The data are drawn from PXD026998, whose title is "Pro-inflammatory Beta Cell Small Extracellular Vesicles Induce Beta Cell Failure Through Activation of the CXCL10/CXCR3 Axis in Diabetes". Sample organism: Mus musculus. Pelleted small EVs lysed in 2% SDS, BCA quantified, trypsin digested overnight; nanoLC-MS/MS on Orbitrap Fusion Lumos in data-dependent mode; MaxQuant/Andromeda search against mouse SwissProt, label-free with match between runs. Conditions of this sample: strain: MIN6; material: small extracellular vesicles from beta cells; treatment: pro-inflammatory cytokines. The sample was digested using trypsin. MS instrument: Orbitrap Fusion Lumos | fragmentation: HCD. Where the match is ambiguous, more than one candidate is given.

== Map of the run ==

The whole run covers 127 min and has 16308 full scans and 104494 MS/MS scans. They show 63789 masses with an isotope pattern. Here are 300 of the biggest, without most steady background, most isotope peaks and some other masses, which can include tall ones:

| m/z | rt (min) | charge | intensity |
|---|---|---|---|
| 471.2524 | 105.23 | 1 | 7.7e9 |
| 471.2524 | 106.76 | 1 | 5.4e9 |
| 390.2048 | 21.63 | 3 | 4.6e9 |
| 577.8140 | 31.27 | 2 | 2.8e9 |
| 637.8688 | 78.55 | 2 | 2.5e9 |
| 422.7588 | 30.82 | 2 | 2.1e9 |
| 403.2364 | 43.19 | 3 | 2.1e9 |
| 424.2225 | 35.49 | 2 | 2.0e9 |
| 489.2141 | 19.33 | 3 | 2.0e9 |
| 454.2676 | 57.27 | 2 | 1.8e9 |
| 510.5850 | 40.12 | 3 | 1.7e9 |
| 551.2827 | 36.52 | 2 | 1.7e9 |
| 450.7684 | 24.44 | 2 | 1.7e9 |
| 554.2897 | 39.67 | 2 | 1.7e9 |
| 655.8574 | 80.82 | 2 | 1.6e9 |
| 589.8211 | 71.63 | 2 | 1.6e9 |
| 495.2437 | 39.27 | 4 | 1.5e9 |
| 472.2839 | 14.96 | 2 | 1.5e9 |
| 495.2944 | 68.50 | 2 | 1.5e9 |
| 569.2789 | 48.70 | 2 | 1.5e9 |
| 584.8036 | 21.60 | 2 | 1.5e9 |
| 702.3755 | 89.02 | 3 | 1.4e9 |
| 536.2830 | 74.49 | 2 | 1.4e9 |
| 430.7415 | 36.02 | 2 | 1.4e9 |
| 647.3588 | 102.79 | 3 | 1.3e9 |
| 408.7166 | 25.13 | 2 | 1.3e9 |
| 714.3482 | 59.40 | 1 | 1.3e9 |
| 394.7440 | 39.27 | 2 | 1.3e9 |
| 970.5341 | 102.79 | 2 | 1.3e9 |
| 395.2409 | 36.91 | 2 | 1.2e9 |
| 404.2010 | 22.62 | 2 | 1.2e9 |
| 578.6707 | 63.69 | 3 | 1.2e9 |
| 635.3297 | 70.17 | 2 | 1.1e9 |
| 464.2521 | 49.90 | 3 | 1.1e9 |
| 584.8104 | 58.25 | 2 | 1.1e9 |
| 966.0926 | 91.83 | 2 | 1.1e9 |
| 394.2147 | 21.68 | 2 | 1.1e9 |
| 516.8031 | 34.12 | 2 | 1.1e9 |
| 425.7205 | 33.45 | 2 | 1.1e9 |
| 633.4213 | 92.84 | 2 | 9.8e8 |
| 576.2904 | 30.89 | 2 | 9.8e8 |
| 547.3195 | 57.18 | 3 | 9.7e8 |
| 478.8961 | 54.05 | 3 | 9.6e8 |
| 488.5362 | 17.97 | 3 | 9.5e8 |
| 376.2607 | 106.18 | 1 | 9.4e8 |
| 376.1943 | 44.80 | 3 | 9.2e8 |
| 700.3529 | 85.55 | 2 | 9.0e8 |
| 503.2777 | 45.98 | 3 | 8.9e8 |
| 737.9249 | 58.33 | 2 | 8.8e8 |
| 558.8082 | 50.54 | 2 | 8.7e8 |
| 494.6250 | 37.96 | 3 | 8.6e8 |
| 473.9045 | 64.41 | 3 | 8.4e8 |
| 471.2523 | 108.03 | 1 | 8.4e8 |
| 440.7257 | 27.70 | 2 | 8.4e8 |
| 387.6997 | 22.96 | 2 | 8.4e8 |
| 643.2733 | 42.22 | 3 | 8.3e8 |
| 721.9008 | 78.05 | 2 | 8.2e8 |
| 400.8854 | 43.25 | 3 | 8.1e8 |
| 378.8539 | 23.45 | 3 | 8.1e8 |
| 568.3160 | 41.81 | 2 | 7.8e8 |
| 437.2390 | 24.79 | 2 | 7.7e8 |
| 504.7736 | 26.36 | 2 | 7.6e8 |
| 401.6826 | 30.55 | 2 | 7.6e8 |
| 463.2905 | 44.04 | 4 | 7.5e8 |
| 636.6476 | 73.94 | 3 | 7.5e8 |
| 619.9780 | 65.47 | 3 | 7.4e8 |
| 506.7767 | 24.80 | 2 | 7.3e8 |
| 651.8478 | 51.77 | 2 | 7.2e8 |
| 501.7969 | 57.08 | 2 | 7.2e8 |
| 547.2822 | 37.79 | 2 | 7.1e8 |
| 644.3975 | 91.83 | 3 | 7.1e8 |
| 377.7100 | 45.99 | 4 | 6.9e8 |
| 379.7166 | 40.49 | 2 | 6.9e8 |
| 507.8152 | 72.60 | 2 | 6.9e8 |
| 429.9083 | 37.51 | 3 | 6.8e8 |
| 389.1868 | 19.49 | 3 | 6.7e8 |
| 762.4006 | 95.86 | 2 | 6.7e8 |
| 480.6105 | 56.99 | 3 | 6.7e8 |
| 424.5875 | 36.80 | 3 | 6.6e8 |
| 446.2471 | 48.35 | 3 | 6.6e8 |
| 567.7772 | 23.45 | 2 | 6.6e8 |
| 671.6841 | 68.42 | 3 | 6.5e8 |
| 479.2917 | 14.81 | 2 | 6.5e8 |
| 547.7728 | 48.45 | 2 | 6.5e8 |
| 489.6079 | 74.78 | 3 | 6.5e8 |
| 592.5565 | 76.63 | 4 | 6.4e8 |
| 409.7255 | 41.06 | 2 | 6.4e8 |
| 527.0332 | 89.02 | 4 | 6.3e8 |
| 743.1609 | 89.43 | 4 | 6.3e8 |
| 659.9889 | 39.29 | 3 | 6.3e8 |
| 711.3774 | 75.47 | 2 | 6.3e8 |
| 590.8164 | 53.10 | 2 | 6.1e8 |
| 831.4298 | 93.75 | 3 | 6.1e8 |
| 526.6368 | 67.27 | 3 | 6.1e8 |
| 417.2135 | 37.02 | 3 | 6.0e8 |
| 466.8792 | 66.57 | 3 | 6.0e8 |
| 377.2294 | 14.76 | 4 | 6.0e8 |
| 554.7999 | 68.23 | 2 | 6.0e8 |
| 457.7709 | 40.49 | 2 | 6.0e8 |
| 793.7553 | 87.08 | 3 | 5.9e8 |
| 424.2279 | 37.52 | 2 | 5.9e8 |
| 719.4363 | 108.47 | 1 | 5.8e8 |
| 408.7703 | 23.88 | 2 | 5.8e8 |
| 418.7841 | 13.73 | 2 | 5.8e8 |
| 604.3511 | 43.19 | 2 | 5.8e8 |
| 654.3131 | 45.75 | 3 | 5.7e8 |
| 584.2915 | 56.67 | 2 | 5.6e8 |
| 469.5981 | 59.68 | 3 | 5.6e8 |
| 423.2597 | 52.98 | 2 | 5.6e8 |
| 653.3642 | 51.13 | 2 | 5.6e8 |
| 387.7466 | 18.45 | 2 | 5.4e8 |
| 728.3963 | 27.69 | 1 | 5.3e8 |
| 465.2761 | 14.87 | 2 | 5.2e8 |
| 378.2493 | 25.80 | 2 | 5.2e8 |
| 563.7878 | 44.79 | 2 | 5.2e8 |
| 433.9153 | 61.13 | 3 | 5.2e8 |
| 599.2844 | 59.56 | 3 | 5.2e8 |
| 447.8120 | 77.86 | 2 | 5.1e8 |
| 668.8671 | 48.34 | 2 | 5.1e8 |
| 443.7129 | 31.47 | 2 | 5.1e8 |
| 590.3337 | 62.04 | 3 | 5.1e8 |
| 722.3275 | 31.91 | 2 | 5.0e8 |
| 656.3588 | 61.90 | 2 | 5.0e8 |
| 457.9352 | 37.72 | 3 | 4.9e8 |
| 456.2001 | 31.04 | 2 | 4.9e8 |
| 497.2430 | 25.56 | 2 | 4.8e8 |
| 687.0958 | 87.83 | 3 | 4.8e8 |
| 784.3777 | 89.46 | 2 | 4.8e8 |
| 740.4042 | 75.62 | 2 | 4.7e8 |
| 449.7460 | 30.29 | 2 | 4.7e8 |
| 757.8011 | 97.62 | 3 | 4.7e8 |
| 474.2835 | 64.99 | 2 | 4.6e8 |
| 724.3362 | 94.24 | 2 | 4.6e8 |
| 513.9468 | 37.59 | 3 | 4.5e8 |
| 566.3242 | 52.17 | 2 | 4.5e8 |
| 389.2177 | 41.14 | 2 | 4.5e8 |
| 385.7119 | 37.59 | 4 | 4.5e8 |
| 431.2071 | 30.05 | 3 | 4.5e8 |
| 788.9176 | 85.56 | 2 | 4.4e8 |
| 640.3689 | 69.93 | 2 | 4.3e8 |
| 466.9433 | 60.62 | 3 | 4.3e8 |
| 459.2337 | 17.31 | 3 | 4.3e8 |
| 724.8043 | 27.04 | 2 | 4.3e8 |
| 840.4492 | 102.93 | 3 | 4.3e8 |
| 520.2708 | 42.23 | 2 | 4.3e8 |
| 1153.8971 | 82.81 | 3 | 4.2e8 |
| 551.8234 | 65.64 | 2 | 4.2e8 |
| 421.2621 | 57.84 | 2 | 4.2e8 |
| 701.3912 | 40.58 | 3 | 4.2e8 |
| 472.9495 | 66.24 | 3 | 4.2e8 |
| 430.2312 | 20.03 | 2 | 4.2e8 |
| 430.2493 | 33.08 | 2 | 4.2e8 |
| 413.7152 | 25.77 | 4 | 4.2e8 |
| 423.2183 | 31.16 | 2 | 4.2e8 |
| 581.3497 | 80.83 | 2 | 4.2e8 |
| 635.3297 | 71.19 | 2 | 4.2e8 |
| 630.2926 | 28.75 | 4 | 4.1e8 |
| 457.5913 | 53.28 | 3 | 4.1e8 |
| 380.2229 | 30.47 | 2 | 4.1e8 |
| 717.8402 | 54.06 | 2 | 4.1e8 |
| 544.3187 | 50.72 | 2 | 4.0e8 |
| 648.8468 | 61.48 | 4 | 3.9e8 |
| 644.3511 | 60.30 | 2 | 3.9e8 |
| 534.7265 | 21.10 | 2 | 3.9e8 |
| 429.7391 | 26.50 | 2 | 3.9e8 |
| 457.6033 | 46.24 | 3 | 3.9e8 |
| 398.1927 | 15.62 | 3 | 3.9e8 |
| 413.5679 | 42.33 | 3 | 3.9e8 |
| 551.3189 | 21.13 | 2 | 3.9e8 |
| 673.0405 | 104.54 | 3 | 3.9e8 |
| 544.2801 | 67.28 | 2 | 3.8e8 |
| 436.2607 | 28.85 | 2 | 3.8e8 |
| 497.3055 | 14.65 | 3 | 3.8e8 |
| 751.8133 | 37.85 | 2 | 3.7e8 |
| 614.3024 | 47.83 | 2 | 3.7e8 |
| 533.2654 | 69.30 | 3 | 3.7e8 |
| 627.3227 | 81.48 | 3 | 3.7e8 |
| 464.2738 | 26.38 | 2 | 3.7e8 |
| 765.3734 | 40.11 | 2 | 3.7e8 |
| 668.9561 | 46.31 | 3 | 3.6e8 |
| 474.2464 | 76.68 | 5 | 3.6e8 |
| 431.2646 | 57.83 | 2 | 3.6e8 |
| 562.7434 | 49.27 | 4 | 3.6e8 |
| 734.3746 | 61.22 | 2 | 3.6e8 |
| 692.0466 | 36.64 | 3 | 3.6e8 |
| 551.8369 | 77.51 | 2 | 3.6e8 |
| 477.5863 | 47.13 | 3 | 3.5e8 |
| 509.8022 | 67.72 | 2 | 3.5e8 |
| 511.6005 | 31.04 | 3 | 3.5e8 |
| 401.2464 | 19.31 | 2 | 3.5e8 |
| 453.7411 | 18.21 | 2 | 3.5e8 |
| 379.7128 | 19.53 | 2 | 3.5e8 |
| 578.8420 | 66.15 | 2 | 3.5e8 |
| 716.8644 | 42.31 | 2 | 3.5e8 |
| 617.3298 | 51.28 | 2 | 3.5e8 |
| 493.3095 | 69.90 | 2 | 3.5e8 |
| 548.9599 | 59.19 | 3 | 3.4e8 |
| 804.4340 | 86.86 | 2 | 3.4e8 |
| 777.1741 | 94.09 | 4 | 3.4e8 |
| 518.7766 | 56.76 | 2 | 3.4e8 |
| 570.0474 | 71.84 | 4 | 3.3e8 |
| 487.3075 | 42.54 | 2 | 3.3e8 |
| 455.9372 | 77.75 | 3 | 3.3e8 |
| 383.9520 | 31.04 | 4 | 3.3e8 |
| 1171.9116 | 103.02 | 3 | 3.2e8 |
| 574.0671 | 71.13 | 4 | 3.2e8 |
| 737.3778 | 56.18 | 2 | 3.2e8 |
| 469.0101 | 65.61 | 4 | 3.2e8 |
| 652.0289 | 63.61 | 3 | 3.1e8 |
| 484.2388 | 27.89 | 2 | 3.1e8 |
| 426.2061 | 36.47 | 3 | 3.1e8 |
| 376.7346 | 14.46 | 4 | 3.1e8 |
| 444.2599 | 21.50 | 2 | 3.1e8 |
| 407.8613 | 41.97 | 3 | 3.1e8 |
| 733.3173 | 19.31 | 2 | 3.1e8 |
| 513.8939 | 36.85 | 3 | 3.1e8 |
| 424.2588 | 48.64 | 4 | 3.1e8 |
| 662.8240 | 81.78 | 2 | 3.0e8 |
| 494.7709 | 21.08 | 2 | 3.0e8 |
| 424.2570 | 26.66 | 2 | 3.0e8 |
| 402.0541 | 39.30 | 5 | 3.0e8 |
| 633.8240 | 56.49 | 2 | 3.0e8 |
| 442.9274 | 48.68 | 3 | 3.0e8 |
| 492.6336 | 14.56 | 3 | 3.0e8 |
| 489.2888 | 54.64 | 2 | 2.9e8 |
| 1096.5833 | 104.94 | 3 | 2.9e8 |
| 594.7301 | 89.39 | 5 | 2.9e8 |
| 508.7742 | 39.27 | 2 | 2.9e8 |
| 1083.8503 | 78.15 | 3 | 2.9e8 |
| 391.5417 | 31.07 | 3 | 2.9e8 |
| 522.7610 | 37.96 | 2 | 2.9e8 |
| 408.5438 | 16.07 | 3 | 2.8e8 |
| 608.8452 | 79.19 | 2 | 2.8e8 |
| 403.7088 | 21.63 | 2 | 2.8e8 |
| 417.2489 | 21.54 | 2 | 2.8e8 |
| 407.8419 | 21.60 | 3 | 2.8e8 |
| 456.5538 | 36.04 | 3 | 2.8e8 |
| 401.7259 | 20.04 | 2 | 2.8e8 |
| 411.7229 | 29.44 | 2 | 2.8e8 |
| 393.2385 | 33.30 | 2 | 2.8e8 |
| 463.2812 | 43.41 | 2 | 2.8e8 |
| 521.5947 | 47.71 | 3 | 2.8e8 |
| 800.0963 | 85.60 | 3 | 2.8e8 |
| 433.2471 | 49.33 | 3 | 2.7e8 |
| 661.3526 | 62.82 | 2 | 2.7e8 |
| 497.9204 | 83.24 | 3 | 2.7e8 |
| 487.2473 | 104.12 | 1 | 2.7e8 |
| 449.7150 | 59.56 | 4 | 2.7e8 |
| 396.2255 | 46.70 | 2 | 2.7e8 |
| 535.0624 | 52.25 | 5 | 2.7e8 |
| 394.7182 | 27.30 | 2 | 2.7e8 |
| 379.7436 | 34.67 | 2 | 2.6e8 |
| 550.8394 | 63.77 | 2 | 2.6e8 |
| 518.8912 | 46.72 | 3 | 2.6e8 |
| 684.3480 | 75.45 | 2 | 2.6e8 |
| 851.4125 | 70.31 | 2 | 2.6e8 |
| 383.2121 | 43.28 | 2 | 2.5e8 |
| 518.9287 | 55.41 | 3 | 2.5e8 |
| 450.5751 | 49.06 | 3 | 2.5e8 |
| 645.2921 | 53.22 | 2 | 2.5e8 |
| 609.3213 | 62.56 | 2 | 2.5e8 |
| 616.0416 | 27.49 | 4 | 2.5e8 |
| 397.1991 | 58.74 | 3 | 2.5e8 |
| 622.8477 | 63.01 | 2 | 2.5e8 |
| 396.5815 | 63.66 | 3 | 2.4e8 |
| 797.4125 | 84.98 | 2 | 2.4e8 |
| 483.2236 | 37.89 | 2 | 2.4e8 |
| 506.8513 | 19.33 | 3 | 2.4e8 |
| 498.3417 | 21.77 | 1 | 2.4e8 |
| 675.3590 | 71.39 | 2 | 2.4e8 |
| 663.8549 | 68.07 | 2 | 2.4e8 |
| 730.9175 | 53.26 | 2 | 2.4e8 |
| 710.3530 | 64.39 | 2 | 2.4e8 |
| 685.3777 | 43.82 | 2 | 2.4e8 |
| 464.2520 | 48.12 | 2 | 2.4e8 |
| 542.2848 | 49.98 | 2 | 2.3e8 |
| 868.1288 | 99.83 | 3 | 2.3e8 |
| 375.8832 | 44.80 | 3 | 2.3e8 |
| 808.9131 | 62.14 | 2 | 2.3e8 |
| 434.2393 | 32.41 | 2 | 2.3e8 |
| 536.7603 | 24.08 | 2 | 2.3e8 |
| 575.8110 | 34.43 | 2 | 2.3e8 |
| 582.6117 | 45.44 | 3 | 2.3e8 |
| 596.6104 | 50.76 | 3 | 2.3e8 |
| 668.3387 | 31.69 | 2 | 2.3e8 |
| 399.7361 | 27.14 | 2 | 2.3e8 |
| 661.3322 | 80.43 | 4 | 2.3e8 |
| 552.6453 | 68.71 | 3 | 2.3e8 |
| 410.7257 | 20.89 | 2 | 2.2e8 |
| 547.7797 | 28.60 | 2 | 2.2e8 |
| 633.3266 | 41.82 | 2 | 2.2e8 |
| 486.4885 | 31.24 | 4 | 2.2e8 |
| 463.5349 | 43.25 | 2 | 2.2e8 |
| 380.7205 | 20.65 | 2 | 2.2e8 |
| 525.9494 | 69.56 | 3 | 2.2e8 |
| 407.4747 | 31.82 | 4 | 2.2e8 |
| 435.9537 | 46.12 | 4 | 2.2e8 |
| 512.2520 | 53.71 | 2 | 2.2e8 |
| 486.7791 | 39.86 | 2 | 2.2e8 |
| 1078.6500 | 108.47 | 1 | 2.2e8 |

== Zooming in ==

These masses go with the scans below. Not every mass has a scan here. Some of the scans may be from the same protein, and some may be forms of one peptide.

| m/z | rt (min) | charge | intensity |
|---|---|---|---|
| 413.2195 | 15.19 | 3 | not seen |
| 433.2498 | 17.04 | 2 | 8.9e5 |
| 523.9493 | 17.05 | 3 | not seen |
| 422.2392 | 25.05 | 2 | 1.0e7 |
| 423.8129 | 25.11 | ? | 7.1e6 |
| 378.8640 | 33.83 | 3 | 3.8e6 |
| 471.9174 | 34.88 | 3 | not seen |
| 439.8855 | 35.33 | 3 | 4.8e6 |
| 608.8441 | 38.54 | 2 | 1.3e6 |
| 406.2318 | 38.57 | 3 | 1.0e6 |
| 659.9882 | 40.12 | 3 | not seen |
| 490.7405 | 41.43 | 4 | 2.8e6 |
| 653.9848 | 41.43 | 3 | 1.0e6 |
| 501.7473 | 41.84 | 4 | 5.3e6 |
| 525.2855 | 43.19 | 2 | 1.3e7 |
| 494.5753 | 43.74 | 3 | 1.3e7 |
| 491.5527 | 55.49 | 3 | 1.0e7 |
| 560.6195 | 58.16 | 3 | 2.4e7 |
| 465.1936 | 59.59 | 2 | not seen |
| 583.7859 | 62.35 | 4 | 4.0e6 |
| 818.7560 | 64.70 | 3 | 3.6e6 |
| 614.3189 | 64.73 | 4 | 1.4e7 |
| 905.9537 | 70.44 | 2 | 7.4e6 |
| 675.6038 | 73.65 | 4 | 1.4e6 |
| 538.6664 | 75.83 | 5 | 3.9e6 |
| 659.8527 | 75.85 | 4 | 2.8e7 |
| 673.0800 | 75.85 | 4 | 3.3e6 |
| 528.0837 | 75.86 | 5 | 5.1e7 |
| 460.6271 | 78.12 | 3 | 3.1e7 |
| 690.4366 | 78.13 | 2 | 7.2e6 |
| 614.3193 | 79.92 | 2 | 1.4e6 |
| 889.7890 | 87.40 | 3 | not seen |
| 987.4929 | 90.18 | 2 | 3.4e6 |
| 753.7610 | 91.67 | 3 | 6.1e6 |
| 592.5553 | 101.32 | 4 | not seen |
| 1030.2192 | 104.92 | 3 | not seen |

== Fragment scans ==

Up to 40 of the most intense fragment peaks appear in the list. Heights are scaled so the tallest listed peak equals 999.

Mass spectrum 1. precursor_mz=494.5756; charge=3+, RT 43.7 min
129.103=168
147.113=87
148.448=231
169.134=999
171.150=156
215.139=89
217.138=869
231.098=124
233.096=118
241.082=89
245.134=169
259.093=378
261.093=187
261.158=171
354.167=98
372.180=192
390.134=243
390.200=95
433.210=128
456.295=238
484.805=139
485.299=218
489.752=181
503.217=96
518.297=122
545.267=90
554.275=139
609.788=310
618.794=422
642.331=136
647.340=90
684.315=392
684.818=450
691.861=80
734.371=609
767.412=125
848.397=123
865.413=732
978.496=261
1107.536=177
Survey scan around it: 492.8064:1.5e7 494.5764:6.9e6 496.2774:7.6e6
Assignments: -
Suggested sequence: no peptide assigned
Seems to contain ions of: LMEEIMSEKENK, charge 3, m/z 494.24; its peaks: y1 147.113, b2 245.134, y2 261.158, y3 390.200, b4 503.217, y4 518.297, y5 647.340, y6 734.371, y7 865.413, y8 978.496, y9 1107.536

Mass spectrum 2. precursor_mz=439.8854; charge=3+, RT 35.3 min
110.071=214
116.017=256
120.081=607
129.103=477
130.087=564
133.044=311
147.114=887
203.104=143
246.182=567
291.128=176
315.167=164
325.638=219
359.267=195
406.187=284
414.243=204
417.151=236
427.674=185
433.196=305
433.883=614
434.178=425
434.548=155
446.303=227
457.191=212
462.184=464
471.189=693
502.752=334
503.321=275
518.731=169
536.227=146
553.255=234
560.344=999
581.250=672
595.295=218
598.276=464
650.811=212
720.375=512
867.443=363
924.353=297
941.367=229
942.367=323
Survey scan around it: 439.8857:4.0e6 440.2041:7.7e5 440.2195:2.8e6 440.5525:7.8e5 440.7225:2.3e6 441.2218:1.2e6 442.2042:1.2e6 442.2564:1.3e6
Assignments:
y1: 147.114
y2: 246.182
y3: 359.267
y4: 446.303
y5: 503.321
y6: 560.344
y7: 720.375
y8: 867.443
y9++: 502.752
y11++: 595.295
b5: 598.276
y1-H2O: 129.103
y1-NH3: 130.087
b4-H2O: 433.196
b4-NH3: 434.178
b5-NH3: 581.250
b5-NH3++: 291.128
b8-H2O++: 427.674
b9-H2O: 941.367
b9-H2O++: 471.189
precursor-H2O+++: 433.883
int. GGSL: 315.167
immonium H: 110.071
immonium F: 120.081
immonium C(cam): 133.044
Suggested sequence: QGQHFC[+57.0215]GGSLVK [confident, 99%]

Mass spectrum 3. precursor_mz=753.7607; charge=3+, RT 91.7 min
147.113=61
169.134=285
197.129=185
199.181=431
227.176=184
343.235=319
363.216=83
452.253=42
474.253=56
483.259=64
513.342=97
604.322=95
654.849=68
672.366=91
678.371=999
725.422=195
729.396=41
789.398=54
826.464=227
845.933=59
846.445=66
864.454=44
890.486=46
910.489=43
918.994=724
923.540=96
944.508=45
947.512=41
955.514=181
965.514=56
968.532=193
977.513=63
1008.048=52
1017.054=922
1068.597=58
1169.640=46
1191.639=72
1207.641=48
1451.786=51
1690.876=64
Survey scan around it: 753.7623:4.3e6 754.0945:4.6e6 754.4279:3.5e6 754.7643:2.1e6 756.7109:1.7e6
Assignments: -
Suggested sequence: none found

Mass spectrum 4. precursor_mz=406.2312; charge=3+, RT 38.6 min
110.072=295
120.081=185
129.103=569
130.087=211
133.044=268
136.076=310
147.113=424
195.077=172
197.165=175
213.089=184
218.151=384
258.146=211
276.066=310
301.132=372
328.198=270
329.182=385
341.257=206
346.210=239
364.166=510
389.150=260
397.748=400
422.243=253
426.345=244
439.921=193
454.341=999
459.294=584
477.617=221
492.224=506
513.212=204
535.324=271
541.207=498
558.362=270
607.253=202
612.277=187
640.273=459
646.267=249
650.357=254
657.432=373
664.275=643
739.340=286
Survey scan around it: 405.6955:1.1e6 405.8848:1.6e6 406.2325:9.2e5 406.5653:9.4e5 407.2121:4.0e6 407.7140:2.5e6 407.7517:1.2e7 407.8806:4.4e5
Assignments:
y1: 147.113
y3: 364.166
y5: 492.224
y6: 607.253
y7: 664.275
b3: 341.257
b4: 454.341
y1-H2O: 129.103
y1-NH3: 130.087
y7-H2O: 646.267
a4: 426.345
immonium C(cam): 133.044
Suggested sequence: KLVIVGDGAC[+57.0215]GK [confident, 99%]
From: Transforming protein RhoA (Rhoa, Q9QUI0) (or a close relative)

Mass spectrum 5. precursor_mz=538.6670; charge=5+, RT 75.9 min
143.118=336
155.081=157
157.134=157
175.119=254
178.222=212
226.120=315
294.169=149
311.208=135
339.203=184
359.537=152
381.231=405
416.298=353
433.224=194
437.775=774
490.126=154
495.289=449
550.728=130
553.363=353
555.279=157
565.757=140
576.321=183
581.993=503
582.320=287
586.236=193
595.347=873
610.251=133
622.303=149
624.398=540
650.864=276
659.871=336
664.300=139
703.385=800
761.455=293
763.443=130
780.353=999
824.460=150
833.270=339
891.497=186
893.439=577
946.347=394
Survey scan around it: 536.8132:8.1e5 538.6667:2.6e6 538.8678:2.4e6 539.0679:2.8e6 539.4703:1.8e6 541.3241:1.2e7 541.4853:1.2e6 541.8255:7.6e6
Assignments:
y1: 175.119
y3: 416.298
y4: 553.363
y5: 624.398
y6: 761.455
y6++: 381.231
y7++: 437.775
y8++: 495.289
y9+++: 359.537
y10++: 595.347
y11++: 659.871
y12++: 703.385
y16+++: 581.993
b7: 833.270
b8: 946.347
b11++: 586.236
y11-H2O++: 650.864
a2: 143.118
int. PG: 155.081
int. PGA: 226.120
int. LPGA: 339.203
int. PGALSE: 555.279
Suggested sequence: AVEHLDDLPGALSELSDLHAHKLR + an iron(III) ion in place of three protons (+52.911 Da) (site open) [fairly confident, 90%]

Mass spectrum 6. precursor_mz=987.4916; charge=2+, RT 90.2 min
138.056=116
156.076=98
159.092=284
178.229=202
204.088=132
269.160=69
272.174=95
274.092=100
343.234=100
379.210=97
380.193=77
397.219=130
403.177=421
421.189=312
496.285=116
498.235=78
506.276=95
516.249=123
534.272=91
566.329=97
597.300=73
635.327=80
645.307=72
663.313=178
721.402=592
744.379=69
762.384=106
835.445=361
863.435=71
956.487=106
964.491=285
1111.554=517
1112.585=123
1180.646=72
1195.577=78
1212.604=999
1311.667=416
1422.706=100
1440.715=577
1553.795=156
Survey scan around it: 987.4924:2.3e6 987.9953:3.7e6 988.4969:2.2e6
Assignments:
y1: 156.076
y2: 269.160
y3: 397.219
y4: 496.285
y6: 721.402
y7: 835.445
y8: 964.491
y9: 1111.554
y10: 1212.604
y11: 1311.667
y12: 1440.715
y13: 1553.795
b3: 421.189
b4: 534.272
b5: 663.313
b6: 762.384
b7: 863.435
y3-H2O: 379.210
y3-NH3: 380.193
y10-NH3: 1195.577
y12-H2O: 1422.706
b3-H2O: 403.177
b5-H2O: 645.307
b6-H2O: 744.379
a4: 506.276
int. SWIE: 516.249
int. PQVQI: 566.329
immonium W: 159.092
Suggested sequence: FSWIEVTFENPQVQIH [confident, 99%]

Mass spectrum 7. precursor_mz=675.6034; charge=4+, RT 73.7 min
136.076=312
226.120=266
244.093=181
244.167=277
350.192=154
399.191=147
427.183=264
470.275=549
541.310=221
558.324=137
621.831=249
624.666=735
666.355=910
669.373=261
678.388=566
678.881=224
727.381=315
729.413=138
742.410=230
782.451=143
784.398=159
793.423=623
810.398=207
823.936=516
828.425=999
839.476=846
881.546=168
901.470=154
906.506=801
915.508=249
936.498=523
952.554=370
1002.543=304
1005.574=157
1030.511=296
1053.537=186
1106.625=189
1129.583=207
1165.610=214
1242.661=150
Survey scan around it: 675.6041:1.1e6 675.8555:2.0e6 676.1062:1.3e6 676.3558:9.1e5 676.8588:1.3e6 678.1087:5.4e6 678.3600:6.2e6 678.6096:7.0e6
Assignments:
y2: 244.167
y5: 558.324
y8: 901.470
y9: 1030.511
y10: 1129.583
y11: 1242.661
y11++: 621.831
y12++: 678.388
y13++: 742.410
y14++: 823.936
y16++: 936.498
y16+++: 624.666
b7: 727.381
b8: 828.425
b10: 1053.537
y5-NH3: 541.310
y7-H2O: 784.398
y12-H2O++: 669.373
int. PQ: 226.120
immonium Y: 136.076
Suggested sequence: GGLDREVTPQYQLLVEVEDKGEPK [fairly confident, 90%]
Looks chimeric with: QDTVIDGSFIVR, charge 2, m/z 675.36; its peaks: b2 244.093, y7 793.423, y8 906.506, y9 1005.574, y10 1106.625

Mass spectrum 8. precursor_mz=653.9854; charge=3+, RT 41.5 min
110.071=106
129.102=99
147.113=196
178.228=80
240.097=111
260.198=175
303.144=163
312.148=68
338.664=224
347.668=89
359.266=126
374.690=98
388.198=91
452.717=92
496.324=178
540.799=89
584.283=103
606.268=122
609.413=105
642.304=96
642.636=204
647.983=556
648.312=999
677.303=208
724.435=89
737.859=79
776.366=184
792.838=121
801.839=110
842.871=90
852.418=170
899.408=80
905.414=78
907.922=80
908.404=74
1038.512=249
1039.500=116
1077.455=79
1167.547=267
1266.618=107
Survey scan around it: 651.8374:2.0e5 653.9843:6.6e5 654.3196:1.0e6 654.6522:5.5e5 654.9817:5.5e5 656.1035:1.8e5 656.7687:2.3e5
Assignments:
y1: 147.113
y2: 260.198
y3: 359.266
y4: 496.324
y5: 609.413
y6: 724.435
y9: 1038.512
y10: 1167.547
y10++: 584.283
y11: 1266.618
y13++: 737.859
y15++: 852.418
b5++: 312.148
b6++: 347.668
y1-H2O: 129.102
y16-NH3++: 907.922
b2-NH3: 240.097
b5-NH3: 606.268
b5-H2O++: 303.144
b6-NH3: 677.303
b6-H2O++: 338.664
b7-NH3: 776.366
b7-H2O++: 388.198
b8-NH3: 905.414
b8-H2O++: 452.717
b14-NH3++: 792.838
precursor-H2O+++: 647.983
precursor-NH3+++: 648.312
immonium H: 110.071
Suggested sequence: QQTQHAVEGD[-18.0106]C[+57.0215]DIHVLK [leaning, 65%]; else QQTQHAVEGDC[+57.0215]D[-18.0106]IHVLK [doubtful, 20%]
The site of the modification is ambiguous.

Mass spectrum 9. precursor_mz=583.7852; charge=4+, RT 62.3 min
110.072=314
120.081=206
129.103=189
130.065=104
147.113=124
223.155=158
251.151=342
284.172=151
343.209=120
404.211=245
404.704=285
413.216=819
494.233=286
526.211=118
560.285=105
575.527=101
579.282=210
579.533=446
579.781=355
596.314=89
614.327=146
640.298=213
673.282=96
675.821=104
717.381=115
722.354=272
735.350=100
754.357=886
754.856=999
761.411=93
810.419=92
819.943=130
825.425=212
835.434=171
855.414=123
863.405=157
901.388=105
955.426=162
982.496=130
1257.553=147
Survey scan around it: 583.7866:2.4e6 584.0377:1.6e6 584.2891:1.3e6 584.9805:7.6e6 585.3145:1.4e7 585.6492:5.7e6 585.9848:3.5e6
Assignments:
y1: 147.113
y2: 284.172
y5: 614.327
y7: 825.425
y7++: 413.216
y11++: 675.821
y14++: 863.405
b2: 251.151
b4: 494.233
b6: 722.354
b7: 835.434
b8: 982.496
b9++: 560.285
b10++: 640.298
b12++: 754.357
y1-H2O: 129.103
y5-H2O: 596.314
y7-H2O++: 404.211
y7-NH3++: 404.704
a2: 223.155
precursor-H2O++++: 579.282
precursor-NH3++++: 579.533
int. HC[+57.0215]ID: 526.211
immonium H: 110.072
immonium F: 120.081
precursor-NH3++++ M+1: 579.781
b12++ M+1: 754.856
Suggested sequence: HLNEIDLFHC[+57.0215]IDPNDSKHK [confident, 99%]
From: Prostaglandin E synthase 3 (Ptges3, Q9R0Q7)

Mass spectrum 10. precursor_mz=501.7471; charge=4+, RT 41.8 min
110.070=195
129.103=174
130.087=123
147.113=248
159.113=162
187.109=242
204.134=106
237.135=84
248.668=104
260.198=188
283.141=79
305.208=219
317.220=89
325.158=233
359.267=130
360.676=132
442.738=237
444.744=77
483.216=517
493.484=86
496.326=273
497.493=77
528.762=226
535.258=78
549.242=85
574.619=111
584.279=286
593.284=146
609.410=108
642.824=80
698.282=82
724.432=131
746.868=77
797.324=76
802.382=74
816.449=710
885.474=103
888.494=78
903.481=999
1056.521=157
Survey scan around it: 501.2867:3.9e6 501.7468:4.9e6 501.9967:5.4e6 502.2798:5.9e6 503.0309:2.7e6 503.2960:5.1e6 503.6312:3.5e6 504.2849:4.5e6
Assignments:
y1: 147.113
y2: 260.198
y3: 359.267
y4: 496.326
y4++: 248.668
y5: 609.410
y5++: 305.208
y6: 724.432
y7++: 442.738
y9: 1056.521
y9++: 528.762
y10++: 593.284
y11++: 642.824
y13++: 746.868
y15+++: 574.619
b2: 283.141
b5++: 325.158
b6++: 360.676
b12++: 698.282
b14+++: 549.242
y1-H2O: 129.103
y1-NH3: 130.087
y10-H2O++: 584.279
b7-NH3: 802.382
precursor-NH3++++: 497.493
int. HV: 237.135
immonium H: 110.070
Suggested sequence: [+26.0157]-QQTQHAVEGDC[+57.0215]DIHVLK [fairly confident, 85%]

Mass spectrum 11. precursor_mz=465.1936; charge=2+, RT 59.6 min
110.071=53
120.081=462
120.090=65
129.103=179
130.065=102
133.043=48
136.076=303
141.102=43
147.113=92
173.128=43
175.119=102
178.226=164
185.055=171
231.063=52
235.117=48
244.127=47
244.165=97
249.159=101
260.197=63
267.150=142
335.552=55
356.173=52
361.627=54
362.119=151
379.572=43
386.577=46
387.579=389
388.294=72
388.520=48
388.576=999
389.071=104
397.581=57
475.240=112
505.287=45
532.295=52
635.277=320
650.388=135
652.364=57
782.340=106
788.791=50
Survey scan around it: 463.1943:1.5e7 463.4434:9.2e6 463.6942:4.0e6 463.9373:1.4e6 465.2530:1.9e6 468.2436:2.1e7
Assignments: -
Suggested sequence: no peptide assigned

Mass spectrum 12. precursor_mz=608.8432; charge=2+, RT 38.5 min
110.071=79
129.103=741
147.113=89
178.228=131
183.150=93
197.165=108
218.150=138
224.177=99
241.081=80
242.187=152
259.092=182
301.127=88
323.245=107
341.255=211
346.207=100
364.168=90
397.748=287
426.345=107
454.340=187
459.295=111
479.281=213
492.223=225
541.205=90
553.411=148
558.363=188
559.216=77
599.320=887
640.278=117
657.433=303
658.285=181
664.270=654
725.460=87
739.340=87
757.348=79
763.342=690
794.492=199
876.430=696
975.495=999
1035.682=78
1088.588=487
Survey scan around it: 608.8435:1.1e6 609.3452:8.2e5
The same neutral mass as scan 4, at another charge and at about the same time. The peaks in common include that scan's b3, b4, y1, y3, y5 and y7.
Assignments:
y1: 147.113
y3: 364.168
y5: 492.223
y7: 664.270
y8: 763.342
y9: 876.430
y10: 975.495
y11: 1088.588
b2: 242.187
b3: 341.255
b4: 454.340
b5: 553.411
b7: 725.460
y1-H2O: 129.103
b2-H2O: 224.177
b3-H2O: 323.245
a4: 426.345
Suggested sequence: KLVIVGDGAC[+57.0215]GK [confident, 99%]
From: Transforming protein RhoA (Rhoa, Q9QUI0) (or a close relative)

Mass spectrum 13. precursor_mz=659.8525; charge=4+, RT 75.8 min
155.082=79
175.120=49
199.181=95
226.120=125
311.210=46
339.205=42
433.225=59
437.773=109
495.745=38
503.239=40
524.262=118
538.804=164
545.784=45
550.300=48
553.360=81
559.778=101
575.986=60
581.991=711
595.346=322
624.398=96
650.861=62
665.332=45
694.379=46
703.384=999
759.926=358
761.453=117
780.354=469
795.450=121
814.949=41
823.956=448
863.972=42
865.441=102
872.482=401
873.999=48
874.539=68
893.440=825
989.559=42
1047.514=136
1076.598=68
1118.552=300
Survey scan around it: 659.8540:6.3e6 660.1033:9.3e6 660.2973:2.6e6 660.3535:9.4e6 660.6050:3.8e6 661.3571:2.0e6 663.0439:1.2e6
Against scan 5, the neutral mass is about 52.92 Da lighter. Recurring here: that scan's y1, y4, y5, y6, y7++, y10++, y12++ and y16+++. Moved by the same mass, divided by the ion's charge: that scan's b7 to 780.354, b8 to 893.440, b11++ to 559.778.
Assignments:
y1: 175.120
y4: 553.360
y5: 624.398
y6: 761.453
y7: 874.539
y7++: 437.773
y8: 989.559
y9: 1076.598
y9++: 538.804
y10++: 595.346
y12++: 703.384
y13++: 759.926
y14++: 795.450
y15++: 823.956
y16++: 872.482
y16+++: 581.991
b5: 550.300
b6: 665.332
b7: 780.354
b8: 893.440
b9++: 495.745
b10: 1047.514
b10++: 524.262
b11: 1118.552
b11++: 559.778
y11-H2O++: 650.861
y12-H2O++: 694.379
y15-H2O++: 814.949
y16-NH3++: 863.972
a8: 865.441
int. PG: 155.082
int. PGA: 226.120
int. LPGA: 339.205
Suggested sequence: AVEHLDDLPGALSELSDLHAHKLR [confident, 99%]

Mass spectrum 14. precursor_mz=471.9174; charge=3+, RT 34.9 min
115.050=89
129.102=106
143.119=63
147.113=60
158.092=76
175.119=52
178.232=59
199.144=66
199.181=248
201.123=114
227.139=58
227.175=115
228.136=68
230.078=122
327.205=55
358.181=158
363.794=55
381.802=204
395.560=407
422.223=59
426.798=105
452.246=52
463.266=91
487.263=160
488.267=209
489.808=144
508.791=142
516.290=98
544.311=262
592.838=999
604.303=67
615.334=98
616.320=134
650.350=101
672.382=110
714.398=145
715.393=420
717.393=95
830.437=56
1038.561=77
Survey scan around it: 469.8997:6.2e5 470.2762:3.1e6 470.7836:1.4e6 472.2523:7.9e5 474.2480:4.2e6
Assignments:
y1: 147.113
y7++: 452.246
y8++: 508.791
y9++: 544.311
y10++: 592.838
y10+++: 395.560
y11++: 650.350
b2: 115.050
b3: 230.078
y1-H2O: 129.102
Suggested sequence: GGDPALIRETQEK [confident, 99%]
From: Serine--tRNA ligase, cytoplasmic (Sars1, P26638)

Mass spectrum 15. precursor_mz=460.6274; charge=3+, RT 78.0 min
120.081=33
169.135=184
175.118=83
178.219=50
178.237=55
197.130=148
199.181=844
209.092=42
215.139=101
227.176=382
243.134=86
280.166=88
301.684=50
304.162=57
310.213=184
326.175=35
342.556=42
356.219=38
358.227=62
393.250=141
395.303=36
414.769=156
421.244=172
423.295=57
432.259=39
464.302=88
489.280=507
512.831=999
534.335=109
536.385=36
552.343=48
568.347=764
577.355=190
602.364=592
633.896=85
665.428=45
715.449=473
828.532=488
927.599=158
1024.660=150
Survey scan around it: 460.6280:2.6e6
Assignments:
y1: 175.118
y2: 304.162
y3: 432.259
y4: 489.280
y5: 602.364
y5++: 301.684
y6: 715.449
y6++: 358.227
y7: 828.532
y7++: 414.769
y8: 927.599
y8++: 464.302
y9: 1024.660
y9++: 512.831
y10++: 577.355
y11++: 633.896
b2: 227.176
b3: 356.219
b5: 552.343
b6: 665.428
y10-H2O++: 568.347
b5-H2O: 534.335
a2: 199.181
int. PV-CO: 169.135
int. PV: 197.130
int. LE-CO: 215.139
int. LE: 243.134
int. PVL: 310.213
int. EPV: 326.175
int. PVLL: 423.295
int. PVLLL: 536.385
Suggested sequence: LLEPVLLLGKER [confident, 99%]
From: Small ribosomal subunit protein uS9 (Rps16, P14131)

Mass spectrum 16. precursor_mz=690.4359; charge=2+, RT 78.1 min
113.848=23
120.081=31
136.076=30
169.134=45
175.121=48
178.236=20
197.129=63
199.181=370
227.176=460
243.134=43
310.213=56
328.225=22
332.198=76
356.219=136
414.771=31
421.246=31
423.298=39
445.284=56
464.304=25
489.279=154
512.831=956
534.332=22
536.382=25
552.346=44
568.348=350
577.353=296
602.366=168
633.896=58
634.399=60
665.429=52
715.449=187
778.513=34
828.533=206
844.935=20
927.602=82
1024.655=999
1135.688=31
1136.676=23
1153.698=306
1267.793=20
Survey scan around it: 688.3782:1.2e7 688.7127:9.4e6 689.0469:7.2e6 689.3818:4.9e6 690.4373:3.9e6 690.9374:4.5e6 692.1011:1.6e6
The same neutral mass as scan 15, in a different charge state and at about the same time. Recurring here: that scan's y7, y7++, y8, y8++, y9, y9++, y10++ and y11++.
Assignments:
y1: 175.121
y4: 489.279
y5: 602.366
y6: 715.449
y7: 828.533
y7++: 414.771
y8: 927.602
y8++: 464.304
y9: 1024.655
y9++: 512.831
y10: 1153.698
y10++: 577.353
y11++: 633.896
b2: 227.176
b3: 356.219
b5: 552.346
b6: 665.429
b7: 778.513
y10-H2O: 1135.688
y10-NH3: 1136.676
y10-H2O++: 568.348
b5-H2O: 534.332
a2: 199.181
a3: 328.225
int. PV-CO: 169.134
int. PV: 197.129
int. LE: 243.134
int. PVL: 310.213
int. PVLL: 423.298
int. PVLLL: 536.382
y11++ M+1: 634.399
Suggested sequence: LLEPVLLLGKER [confident, 99%]
From: Small ribosomal subunit protein uS9 (Rps16, P14131)

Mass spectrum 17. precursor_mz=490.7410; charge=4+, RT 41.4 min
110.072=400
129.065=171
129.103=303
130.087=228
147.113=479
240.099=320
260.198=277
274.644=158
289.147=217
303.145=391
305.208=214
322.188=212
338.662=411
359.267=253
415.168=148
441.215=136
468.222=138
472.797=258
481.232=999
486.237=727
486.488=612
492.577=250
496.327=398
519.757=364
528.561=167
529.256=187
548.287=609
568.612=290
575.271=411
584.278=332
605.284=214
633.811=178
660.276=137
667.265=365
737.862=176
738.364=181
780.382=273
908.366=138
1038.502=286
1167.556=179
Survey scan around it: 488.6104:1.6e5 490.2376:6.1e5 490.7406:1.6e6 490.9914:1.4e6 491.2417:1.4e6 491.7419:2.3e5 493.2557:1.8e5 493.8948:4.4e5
Assignments:
y1: 147.113
y2: 260.198
y3: 359.267
y4: 496.327
y5++: 305.208
y9: 1038.502
y9++: 519.757
y10: 1167.556
y10++: 584.278
y11++: 633.811
y13++: 737.862
y15+++: 568.612
b4: 486.237
b16+++: 605.284
y1-H2O: 129.103
y1-NH3: 130.087
y10-H2O++: 575.271
b2-NH3: 240.099
b4-H2O: 468.222
b5-H2O++: 303.145
b6-H2O++: 338.662
b9-H2O++: 481.232
b12-H2O++: 667.265
precursor-NH3++++: 486.488
immonium H: 110.072
y13++ M+1: 738.364
Suggested sequence: QQTQHAVEGD[-18.0106]C[+57.0215]DIHVLK [tentative, 45%]; else QQTQHAVEGDC[+57.0215]D[-18.0106]IHVLK [tentative, 45%]
The site of the modification is ambiguous.

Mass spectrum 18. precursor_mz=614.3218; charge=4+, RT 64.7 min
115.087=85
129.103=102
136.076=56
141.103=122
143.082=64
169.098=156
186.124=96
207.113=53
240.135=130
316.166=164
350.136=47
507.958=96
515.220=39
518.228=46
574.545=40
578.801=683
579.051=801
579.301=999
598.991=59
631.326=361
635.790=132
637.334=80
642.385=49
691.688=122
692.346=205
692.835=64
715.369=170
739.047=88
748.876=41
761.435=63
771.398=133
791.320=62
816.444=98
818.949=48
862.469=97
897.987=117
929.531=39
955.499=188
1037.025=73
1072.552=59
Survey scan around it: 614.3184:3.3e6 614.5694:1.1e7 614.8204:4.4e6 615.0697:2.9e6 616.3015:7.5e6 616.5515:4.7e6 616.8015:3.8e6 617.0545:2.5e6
Assignments:
y5: 631.326
y5++: 316.166
y7: 816.444
y8: 929.531
y11++: 642.385
y13++: 761.435
y13+++: 507.958
y14++: 818.949
y15++: 862.469
y16++: 897.987
y16+++: 598.991
y17++: 955.499
y17+++: 637.334
y18++: 1037.025
y18+++: 691.688
y19++: 1072.552
y19+++: 715.369
y20+++: 739.047
y21+++: 771.398
y21++++: 578.801
b2: 143.082
b3: 240.135
a2: 115.087
int. AYD: 350.136
int. PAAYD: 518.228
immonium Y: 136.076
y21++++ M+1: 579.051
y21++++ M+2: 579.301
Suggested sequence: AAPAAYDASDTHLQILGKPVMER [confident, 99%]

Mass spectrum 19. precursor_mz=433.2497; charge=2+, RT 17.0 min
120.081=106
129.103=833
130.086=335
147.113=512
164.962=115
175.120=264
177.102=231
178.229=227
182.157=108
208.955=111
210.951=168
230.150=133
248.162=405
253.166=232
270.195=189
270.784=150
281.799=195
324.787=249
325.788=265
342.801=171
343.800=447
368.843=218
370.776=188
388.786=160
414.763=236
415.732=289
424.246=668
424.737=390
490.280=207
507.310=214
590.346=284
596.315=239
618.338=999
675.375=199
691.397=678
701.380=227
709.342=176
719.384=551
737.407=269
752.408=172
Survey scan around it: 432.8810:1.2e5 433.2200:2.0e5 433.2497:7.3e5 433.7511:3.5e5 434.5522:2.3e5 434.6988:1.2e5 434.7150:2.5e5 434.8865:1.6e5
Assignments:
y1: 147.113
y2: 248.162
y5: 596.315
y6: 752.408
b2: 270.195
b4: 490.280
b5: 618.338
b6: 719.384
y1-H2O: 129.103
y1-NH3: 130.086
y2-H2O: 230.150
b2-NH3: 253.166
b6-H2O: 701.380
a5: 590.346
a6: 691.397
precursor-H2O++: 424.246
precursor-NH3++: 424.737
Suggested sequence: IRYGQTK [confident, 98%]
From: Serine--tRNA ligase, cytoplasmic (Sars1, P26638)

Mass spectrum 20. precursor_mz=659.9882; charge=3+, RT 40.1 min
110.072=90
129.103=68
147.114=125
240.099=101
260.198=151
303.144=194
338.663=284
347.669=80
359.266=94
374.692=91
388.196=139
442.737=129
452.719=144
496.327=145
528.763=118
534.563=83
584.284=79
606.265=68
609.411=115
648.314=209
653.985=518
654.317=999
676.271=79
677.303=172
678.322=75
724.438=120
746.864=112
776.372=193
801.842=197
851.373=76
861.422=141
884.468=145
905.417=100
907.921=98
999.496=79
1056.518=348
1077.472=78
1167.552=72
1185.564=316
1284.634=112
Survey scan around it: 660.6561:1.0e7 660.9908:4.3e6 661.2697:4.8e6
Relative to scan 10, this peptide measures about 26.02 Da lighter. Shared peaks include scan 10's y3, y4, y5, y6, y7++, y9, y9++ and y13++. Moved by the same mass, divided by the ion's charge: that scan's b6++ to 347.669.
Assignments:
y1: 147.114
y2: 260.198
y3: 359.266
y4: 496.327
y5: 609.411
y6: 724.438
y7: 884.468
y7++: 442.737
y8: 999.496
y9: 1056.518
y9++: 528.763
y10: 1185.564
y11: 1284.634
y13++: 746.864
y15++: 861.422
b6++: 347.669
y1-H2O: 129.103
y10-H2O: 1167.552
y10-H2O++: 584.284
b2-NH3: 240.099
b5-NH3: 606.265
b5-H2O++: 303.144
b6-NH3: 677.303
b6-H2O++: 338.663
b7-NH3: 776.372
b7-H2O++: 388.196
b8-NH3: 905.417
b8-H2O++: 452.719
b10-NH3: 1077.472
b12-H2O++: 676.271
b14-NH3++: 801.842
b15-NH3++: 851.373
b16-NH3++: 907.921
precursor-H2O+++: 653.985
precursor-NH3+++: 654.317
immonium H: 110.072
Suggested sequence: QQTQHAVEGDC[+57.0215]DIHVLK [confident, 99%]

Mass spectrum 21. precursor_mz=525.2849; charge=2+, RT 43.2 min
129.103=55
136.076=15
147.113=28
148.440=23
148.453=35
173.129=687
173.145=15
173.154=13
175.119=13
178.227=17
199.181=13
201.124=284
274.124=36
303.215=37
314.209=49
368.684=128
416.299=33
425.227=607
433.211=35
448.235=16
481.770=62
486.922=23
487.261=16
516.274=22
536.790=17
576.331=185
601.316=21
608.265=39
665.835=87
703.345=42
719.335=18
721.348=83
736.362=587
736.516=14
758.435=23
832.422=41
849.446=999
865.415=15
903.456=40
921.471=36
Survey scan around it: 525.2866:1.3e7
Assignments:
y1: 147.113
y2: 303.215
y3: 416.299
y4: 576.331
y5: 736.362
y5++: 368.684
y6: 849.446
y6++: 425.227
y7++: 481.770
b2: 201.124
b3: 314.209
b7: 903.456
y1-H2O: 129.103
y5-NH3: 719.335
y6-NH3: 832.422
a2: 173.129
precursor-H2O++: 516.274
int. LC[+57.0215]: 274.124
Suggested sequence: SILC[+57.0215]C[+57.0215]LRK [confident, 99%]
From: Prostaglandin E synthase 3 (Ptges3, Q9R0Q7)

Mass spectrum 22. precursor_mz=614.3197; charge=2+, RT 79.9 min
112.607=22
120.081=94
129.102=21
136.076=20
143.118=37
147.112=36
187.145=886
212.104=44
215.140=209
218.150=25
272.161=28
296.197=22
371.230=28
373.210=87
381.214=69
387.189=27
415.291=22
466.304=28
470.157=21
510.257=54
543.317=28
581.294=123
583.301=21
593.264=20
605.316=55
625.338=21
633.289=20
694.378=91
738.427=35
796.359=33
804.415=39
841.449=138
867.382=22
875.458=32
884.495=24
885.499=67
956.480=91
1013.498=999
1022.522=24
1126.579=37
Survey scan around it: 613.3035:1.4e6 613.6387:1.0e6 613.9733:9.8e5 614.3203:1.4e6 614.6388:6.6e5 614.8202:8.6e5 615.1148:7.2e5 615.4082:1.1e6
Assignments:
y1: 147.112
y2: 218.150
y3: 381.214
y4: 510.257
y5: 581.294
y6: 694.378
y7: 841.449
y8: 956.480
y9: 1013.498
y10: 1126.579
b2: 215.140
b3: 272.161
b4: 387.189
y1-H2O: 129.102
a2: 187.145
precursor-H2O++: 605.316
immonium F: 120.081
immonium Y: 136.076
Suggested sequence: TLGDFLAEYAK [confident, 99%]
From: a variant or close relative of Poly [ADP-ribose] polymerase 1 (Parp1, P11103)

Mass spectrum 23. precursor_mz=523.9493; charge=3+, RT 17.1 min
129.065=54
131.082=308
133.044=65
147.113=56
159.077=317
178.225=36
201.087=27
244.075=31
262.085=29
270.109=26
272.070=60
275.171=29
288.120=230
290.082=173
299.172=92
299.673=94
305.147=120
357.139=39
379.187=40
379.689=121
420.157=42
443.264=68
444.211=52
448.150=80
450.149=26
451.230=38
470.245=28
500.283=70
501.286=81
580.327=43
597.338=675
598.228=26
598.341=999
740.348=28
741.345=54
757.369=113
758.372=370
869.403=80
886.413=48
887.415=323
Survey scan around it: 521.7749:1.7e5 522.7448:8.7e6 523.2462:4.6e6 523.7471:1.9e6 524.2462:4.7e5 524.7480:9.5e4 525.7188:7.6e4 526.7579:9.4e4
Assignments: -
Suggested sequence: unassigned
Seems to contain ions of: SAEC[+57.0215]PGPAQK, charge 2, m/z 522.74; its peaks: y1 147.113, b2 159.077, y2 275.171, b3 288.120, y4 443.264, b4 448.150, y5 500.283, y6 597.338, y7 757.369, y8 886.413

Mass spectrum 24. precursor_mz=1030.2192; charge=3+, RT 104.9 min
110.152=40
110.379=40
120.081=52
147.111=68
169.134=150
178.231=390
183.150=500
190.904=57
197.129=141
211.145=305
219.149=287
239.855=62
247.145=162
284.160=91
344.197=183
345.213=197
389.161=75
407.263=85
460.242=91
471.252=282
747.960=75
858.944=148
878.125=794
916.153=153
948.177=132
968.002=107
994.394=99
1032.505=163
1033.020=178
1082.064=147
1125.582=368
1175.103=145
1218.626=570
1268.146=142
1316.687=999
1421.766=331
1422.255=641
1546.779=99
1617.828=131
Assignments:
y1: 147.111
y3: 345.213
y4: 460.242
y14: 1546.779
y15: 1617.828
y16++: 858.944
y18++: 968.002
y19++: 1032.505
y20++: 1082.064
y21++: 1125.582
y22++: 1175.103
y23++: 1218.626
y24++: 1268.146
y25++: 1316.687
y27++: 1421.766
y27+++: 948.177
b2: 247.145
b3: 344.197
a2: 219.149
int. VP-CO: 169.134
int. PL-CO: 183.150
int. VP: 197.129
int. PL: 211.145
int. PVS: 284.160
immonium F: 120.081
Suggested sequence: FVPLPVSVSVEFAVAATDC[+57.0215]IAKEVVDPTK [confident, 99%]

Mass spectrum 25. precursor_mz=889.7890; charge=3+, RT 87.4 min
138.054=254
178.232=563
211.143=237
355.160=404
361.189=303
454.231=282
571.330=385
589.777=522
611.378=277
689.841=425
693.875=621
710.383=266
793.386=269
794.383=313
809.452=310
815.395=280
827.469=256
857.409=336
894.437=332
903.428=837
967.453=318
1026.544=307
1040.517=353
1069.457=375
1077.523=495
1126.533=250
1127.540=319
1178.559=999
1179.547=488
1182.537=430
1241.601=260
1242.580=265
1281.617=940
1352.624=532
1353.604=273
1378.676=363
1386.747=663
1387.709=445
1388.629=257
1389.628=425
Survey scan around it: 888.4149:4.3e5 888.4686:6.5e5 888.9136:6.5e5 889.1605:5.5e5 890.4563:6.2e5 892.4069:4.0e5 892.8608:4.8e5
Assignments:
y5: 571.330
y7: 815.395
y9: 1077.523
y12: 1386.747
y12++: 693.875
y18++: 1026.544
b9: 1069.457
b10: 1182.537
b11: 1281.617
b12: 1378.676
b12++: 689.841
b18-NH3++: 1040.517
int. PLNE: 454.231
Suggested sequence: DESFHPLNELVPLVYVEDPKGNR [fairly confident, 90%]

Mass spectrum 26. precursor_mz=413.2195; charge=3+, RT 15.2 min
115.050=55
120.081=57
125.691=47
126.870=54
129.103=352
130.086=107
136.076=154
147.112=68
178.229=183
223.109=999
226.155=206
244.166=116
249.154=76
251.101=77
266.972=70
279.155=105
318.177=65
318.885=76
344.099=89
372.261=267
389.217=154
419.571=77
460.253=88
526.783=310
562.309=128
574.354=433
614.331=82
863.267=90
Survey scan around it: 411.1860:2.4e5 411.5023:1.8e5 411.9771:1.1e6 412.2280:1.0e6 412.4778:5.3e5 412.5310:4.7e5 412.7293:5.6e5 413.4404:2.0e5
Assignments:
y1: 147.112
y3: 318.177
y4: 389.217
y5: 460.253
y6++: 279.155
y7: 614.331
y11++: 526.783
y12++: 562.309
b2: 115.050
y1-H2O: 129.103
y1-NH3: 130.086
Suggested sequence: GGAARPNGPAAGNK [confident, 99%]
From: Ras-related protein Rab-5C (Rab5c, P35278)

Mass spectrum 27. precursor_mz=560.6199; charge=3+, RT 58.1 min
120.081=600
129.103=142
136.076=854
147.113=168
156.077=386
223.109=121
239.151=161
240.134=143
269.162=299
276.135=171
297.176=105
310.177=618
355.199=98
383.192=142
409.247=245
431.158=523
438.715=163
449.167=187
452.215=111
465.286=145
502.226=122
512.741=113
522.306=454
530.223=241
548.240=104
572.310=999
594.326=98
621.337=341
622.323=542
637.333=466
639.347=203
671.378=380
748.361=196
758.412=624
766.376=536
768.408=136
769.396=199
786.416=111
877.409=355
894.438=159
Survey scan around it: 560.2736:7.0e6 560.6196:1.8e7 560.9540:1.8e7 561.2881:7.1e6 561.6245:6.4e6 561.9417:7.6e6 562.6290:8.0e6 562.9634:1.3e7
Assignments:
y1: 156.077
y2: 269.162
y4: 465.286
y5: 522.306
y6: 637.333
y7: 766.376
y8: 894.438
b6: 639.347
b7: 786.416
y7-H2O: 748.361
y8-NH3: 877.409
y8-H2O++: 438.715
y9-NH3++: 512.741
b2-H2O: 239.151
b2-NH3: 240.134
b4-NH3: 452.215
b6-H2O: 621.337
b6-NH3: 622.323
b7-H2O: 768.408
b7-NH3: 769.396
int. FQ: 276.135
int. PDGI: 383.192
immonium F: 120.081
Suggested sequence: QKPDGIFQEDGPVIH [confident, 99%]

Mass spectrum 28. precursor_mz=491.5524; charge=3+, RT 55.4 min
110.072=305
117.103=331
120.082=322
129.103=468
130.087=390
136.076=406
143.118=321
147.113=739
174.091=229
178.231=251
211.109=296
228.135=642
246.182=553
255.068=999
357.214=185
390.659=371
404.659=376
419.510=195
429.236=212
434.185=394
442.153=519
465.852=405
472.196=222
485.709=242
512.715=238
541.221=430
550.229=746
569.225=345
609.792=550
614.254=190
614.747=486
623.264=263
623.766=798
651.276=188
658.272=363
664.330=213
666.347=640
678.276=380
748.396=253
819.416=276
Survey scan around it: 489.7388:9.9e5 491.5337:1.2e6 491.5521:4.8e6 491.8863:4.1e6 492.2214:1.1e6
Assignments:
y1: 147.113
y2: 246.182
y5: 666.347
y9++: 623.264
b2: 228.135
y1-H2O: 129.103
y1-NH3: 130.087
y3-H2O: 357.214
y9-H2O++: 614.254
y9-NH3++: 614.747
b2-NH3: 211.109
immonium H: 110.072
immonium F: 120.082
immonium Y: 136.076
Suggested sequence: VQFELHYQEVK, carrying an iron(III) ion in place of three protons (+52.911 Da) at an undetermined site [tentative, 40%]

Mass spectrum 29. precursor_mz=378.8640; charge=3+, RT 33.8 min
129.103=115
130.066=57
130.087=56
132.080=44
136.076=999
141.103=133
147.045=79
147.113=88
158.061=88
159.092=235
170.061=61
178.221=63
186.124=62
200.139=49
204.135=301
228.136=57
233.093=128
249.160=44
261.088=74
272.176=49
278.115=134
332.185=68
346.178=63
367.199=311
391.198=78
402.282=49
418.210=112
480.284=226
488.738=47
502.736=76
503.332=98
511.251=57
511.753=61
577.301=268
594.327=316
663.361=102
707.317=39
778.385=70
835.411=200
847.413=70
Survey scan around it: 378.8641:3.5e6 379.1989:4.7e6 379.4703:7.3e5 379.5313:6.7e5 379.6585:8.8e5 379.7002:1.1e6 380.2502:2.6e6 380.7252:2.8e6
Assignments:
y1: 147.113
y3: 402.282
y4: 503.332
y5: 663.361
y5++: 332.185
y6: 778.385
y7: 835.411
y7++: 418.210
y8++: 511.251
y1-H2O: 129.103
y1-NH3: 130.087
y8-NH3++: 502.736
a2: 272.176
immonium W: 159.092
y8++ M+1: 511.753
Suggested sequence: IWGDC[+57.0215]TVRK [confident, 99%]
From: Serine--tRNA ligase, cytoplasmic (Sars1, P26638)

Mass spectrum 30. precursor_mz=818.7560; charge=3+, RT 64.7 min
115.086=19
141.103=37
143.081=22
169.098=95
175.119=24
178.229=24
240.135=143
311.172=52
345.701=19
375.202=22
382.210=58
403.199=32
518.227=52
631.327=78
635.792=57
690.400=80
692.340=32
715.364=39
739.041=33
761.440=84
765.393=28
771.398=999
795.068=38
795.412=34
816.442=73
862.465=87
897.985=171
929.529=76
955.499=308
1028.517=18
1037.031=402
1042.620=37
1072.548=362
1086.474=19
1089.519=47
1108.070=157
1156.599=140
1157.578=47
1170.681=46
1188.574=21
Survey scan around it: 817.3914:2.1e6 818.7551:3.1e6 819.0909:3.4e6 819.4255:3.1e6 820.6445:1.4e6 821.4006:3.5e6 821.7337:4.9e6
Same neutral mass as scan 18, in a different charge state and at about the same time. Shared peaks include scan 18's y8, y13++, y15++, y16++, y17++, y18++, y19++ and y21+++.
Assignments:
y1: 175.119
y5: 631.327
y7: 816.442
y8: 929.529
y9: 1042.620
y10: 1170.681
y13++: 761.440
y15++: 862.465
y16++: 897.985
y17++: 955.499
y18++: 1037.031
y19++: 1072.548
y20++: 1108.070
y21++: 1156.599
y21+++: 771.398
b2: 143.081
b3: 240.135
b4: 311.172
b5: 382.210
y18-NH3++: 1028.517
a2: 115.086
int. AP-CO: 141.103
int. AP: 169.098
int. PAAY: 403.199
int. PAAYD: 518.227
Suggested sequence: AAPAAYDASDTHLQILGKPVMER [confident, 99%]

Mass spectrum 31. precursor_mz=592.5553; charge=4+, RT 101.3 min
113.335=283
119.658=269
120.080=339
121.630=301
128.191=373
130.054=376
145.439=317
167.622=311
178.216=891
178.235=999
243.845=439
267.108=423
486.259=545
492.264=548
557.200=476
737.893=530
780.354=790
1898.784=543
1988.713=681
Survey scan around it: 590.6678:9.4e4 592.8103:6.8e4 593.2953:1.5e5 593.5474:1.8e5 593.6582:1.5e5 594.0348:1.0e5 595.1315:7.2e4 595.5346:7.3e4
Assignments: -
Suggested sequence: unidentified

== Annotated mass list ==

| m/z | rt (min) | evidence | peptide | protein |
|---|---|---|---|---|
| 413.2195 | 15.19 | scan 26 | GGAARPNGPAAGNK | Rab5c |
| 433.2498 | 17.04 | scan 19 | IRYGQTK | Sars1 |
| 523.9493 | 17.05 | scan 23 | unknown | - |
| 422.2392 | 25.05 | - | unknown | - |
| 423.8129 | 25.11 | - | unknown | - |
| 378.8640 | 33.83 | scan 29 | IWGDC[+57.0215]TVRK | Sars1 |
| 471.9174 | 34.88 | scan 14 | GGDPALIRETQEK | Sars1 |
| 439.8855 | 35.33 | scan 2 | QGQHFC[+57.0215]GGSLVK | - |
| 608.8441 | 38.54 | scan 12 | KLVIVGDGAC[+57.0215]GK | Rhoa (or a close relative) |
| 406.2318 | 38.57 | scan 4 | KLVIVGDGAC[+57.0215]GK | Rhoa (or a close relative) |
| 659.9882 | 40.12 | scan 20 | QQTQHAVEGDC[+57.0215]DIHVLK | - |
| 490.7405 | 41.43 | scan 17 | QQTQHAVEGD[-18.0106]C[+57.0215]DIHVLK (site uncertain) | - |
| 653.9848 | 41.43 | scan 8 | QQTQHAVEGD[-18.0106]C[+57.0215]DIHVLK (site uncertain) | - |
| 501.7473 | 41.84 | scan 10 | [+26.0157]-QQTQHAVEGDC[+57.0215]DIHVLK | - |
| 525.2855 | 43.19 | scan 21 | SILC[+57.0215]C[+57.0215]LRK | Ptges3 |
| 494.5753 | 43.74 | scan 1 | unknown | - |
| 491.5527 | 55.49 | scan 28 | VQFELHYQEVK with an iron(III) ion in place of three protons (+52.911 Da); the site is not settled (only a guess) | - |
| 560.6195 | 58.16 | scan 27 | QKPDGIFQEDGPVIH | - |
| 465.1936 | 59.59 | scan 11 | unknown | - |
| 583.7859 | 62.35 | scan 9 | HLNEIDLFHC[+57.0215]IDPNDSKHK | Ptges3 |
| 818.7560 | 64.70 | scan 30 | AAPAAYDASDTHLQILGKPVMER | - |
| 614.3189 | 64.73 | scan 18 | AAPAAYDASDTHLQILGKPVMER | - |
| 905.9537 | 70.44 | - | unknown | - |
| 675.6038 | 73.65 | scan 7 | GGLDREVTPQYQLLVEVEDKGEPK | - |
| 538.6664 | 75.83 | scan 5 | AVEHLDDLPGALSELSDLHAHKLR with an iron(III) ion in place of three protons (+52.911 Da) (unlocalised) | - |
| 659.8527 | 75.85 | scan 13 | AVEHLDDLPGALSELSDLHAHKLR | - |
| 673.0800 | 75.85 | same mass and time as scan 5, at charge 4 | AVEHLDDLPGALSELSDLHAHKLR, carrying an iron(III) ion in place of three protons (+52.911 Da) at an undetermined site | - |
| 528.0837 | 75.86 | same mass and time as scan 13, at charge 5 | AVEHLDDLPGALSELSDLHAHKLR | - |
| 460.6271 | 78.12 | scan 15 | LLEPVLLLGKER | Rps16 |
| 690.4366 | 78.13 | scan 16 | LLEPVLLLGKER | Rps16 |
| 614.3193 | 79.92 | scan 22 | TLGDFLAEYAK | a variant or close relative of Parp1 |
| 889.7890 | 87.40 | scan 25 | DESFHPLNELVPLVYVEDPKGNR | - |
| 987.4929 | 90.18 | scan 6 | FSWIEVTFENPQVQIH | - |
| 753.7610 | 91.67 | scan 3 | unknown | - |
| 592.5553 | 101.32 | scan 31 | unknown | - |
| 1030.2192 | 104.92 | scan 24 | FVPLPVSVSVEFAVAATDC[+57.0215]IAKEVVDPTK | - |

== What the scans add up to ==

- Scans 9 and 21: 2 peptides of Prostaglandin E synthase 3 (Ptges3, Q9R0Q7). These scans cover residues 49-67 and 72-79 of its 160 residues.
- Scans 14, 19 and 29: 3 peptides of Serine--tRNA ligase, cytoplasmic (Sars1, P26638). These scans cover residues 13-25, 158-166 and 408-414 of its 512 residues.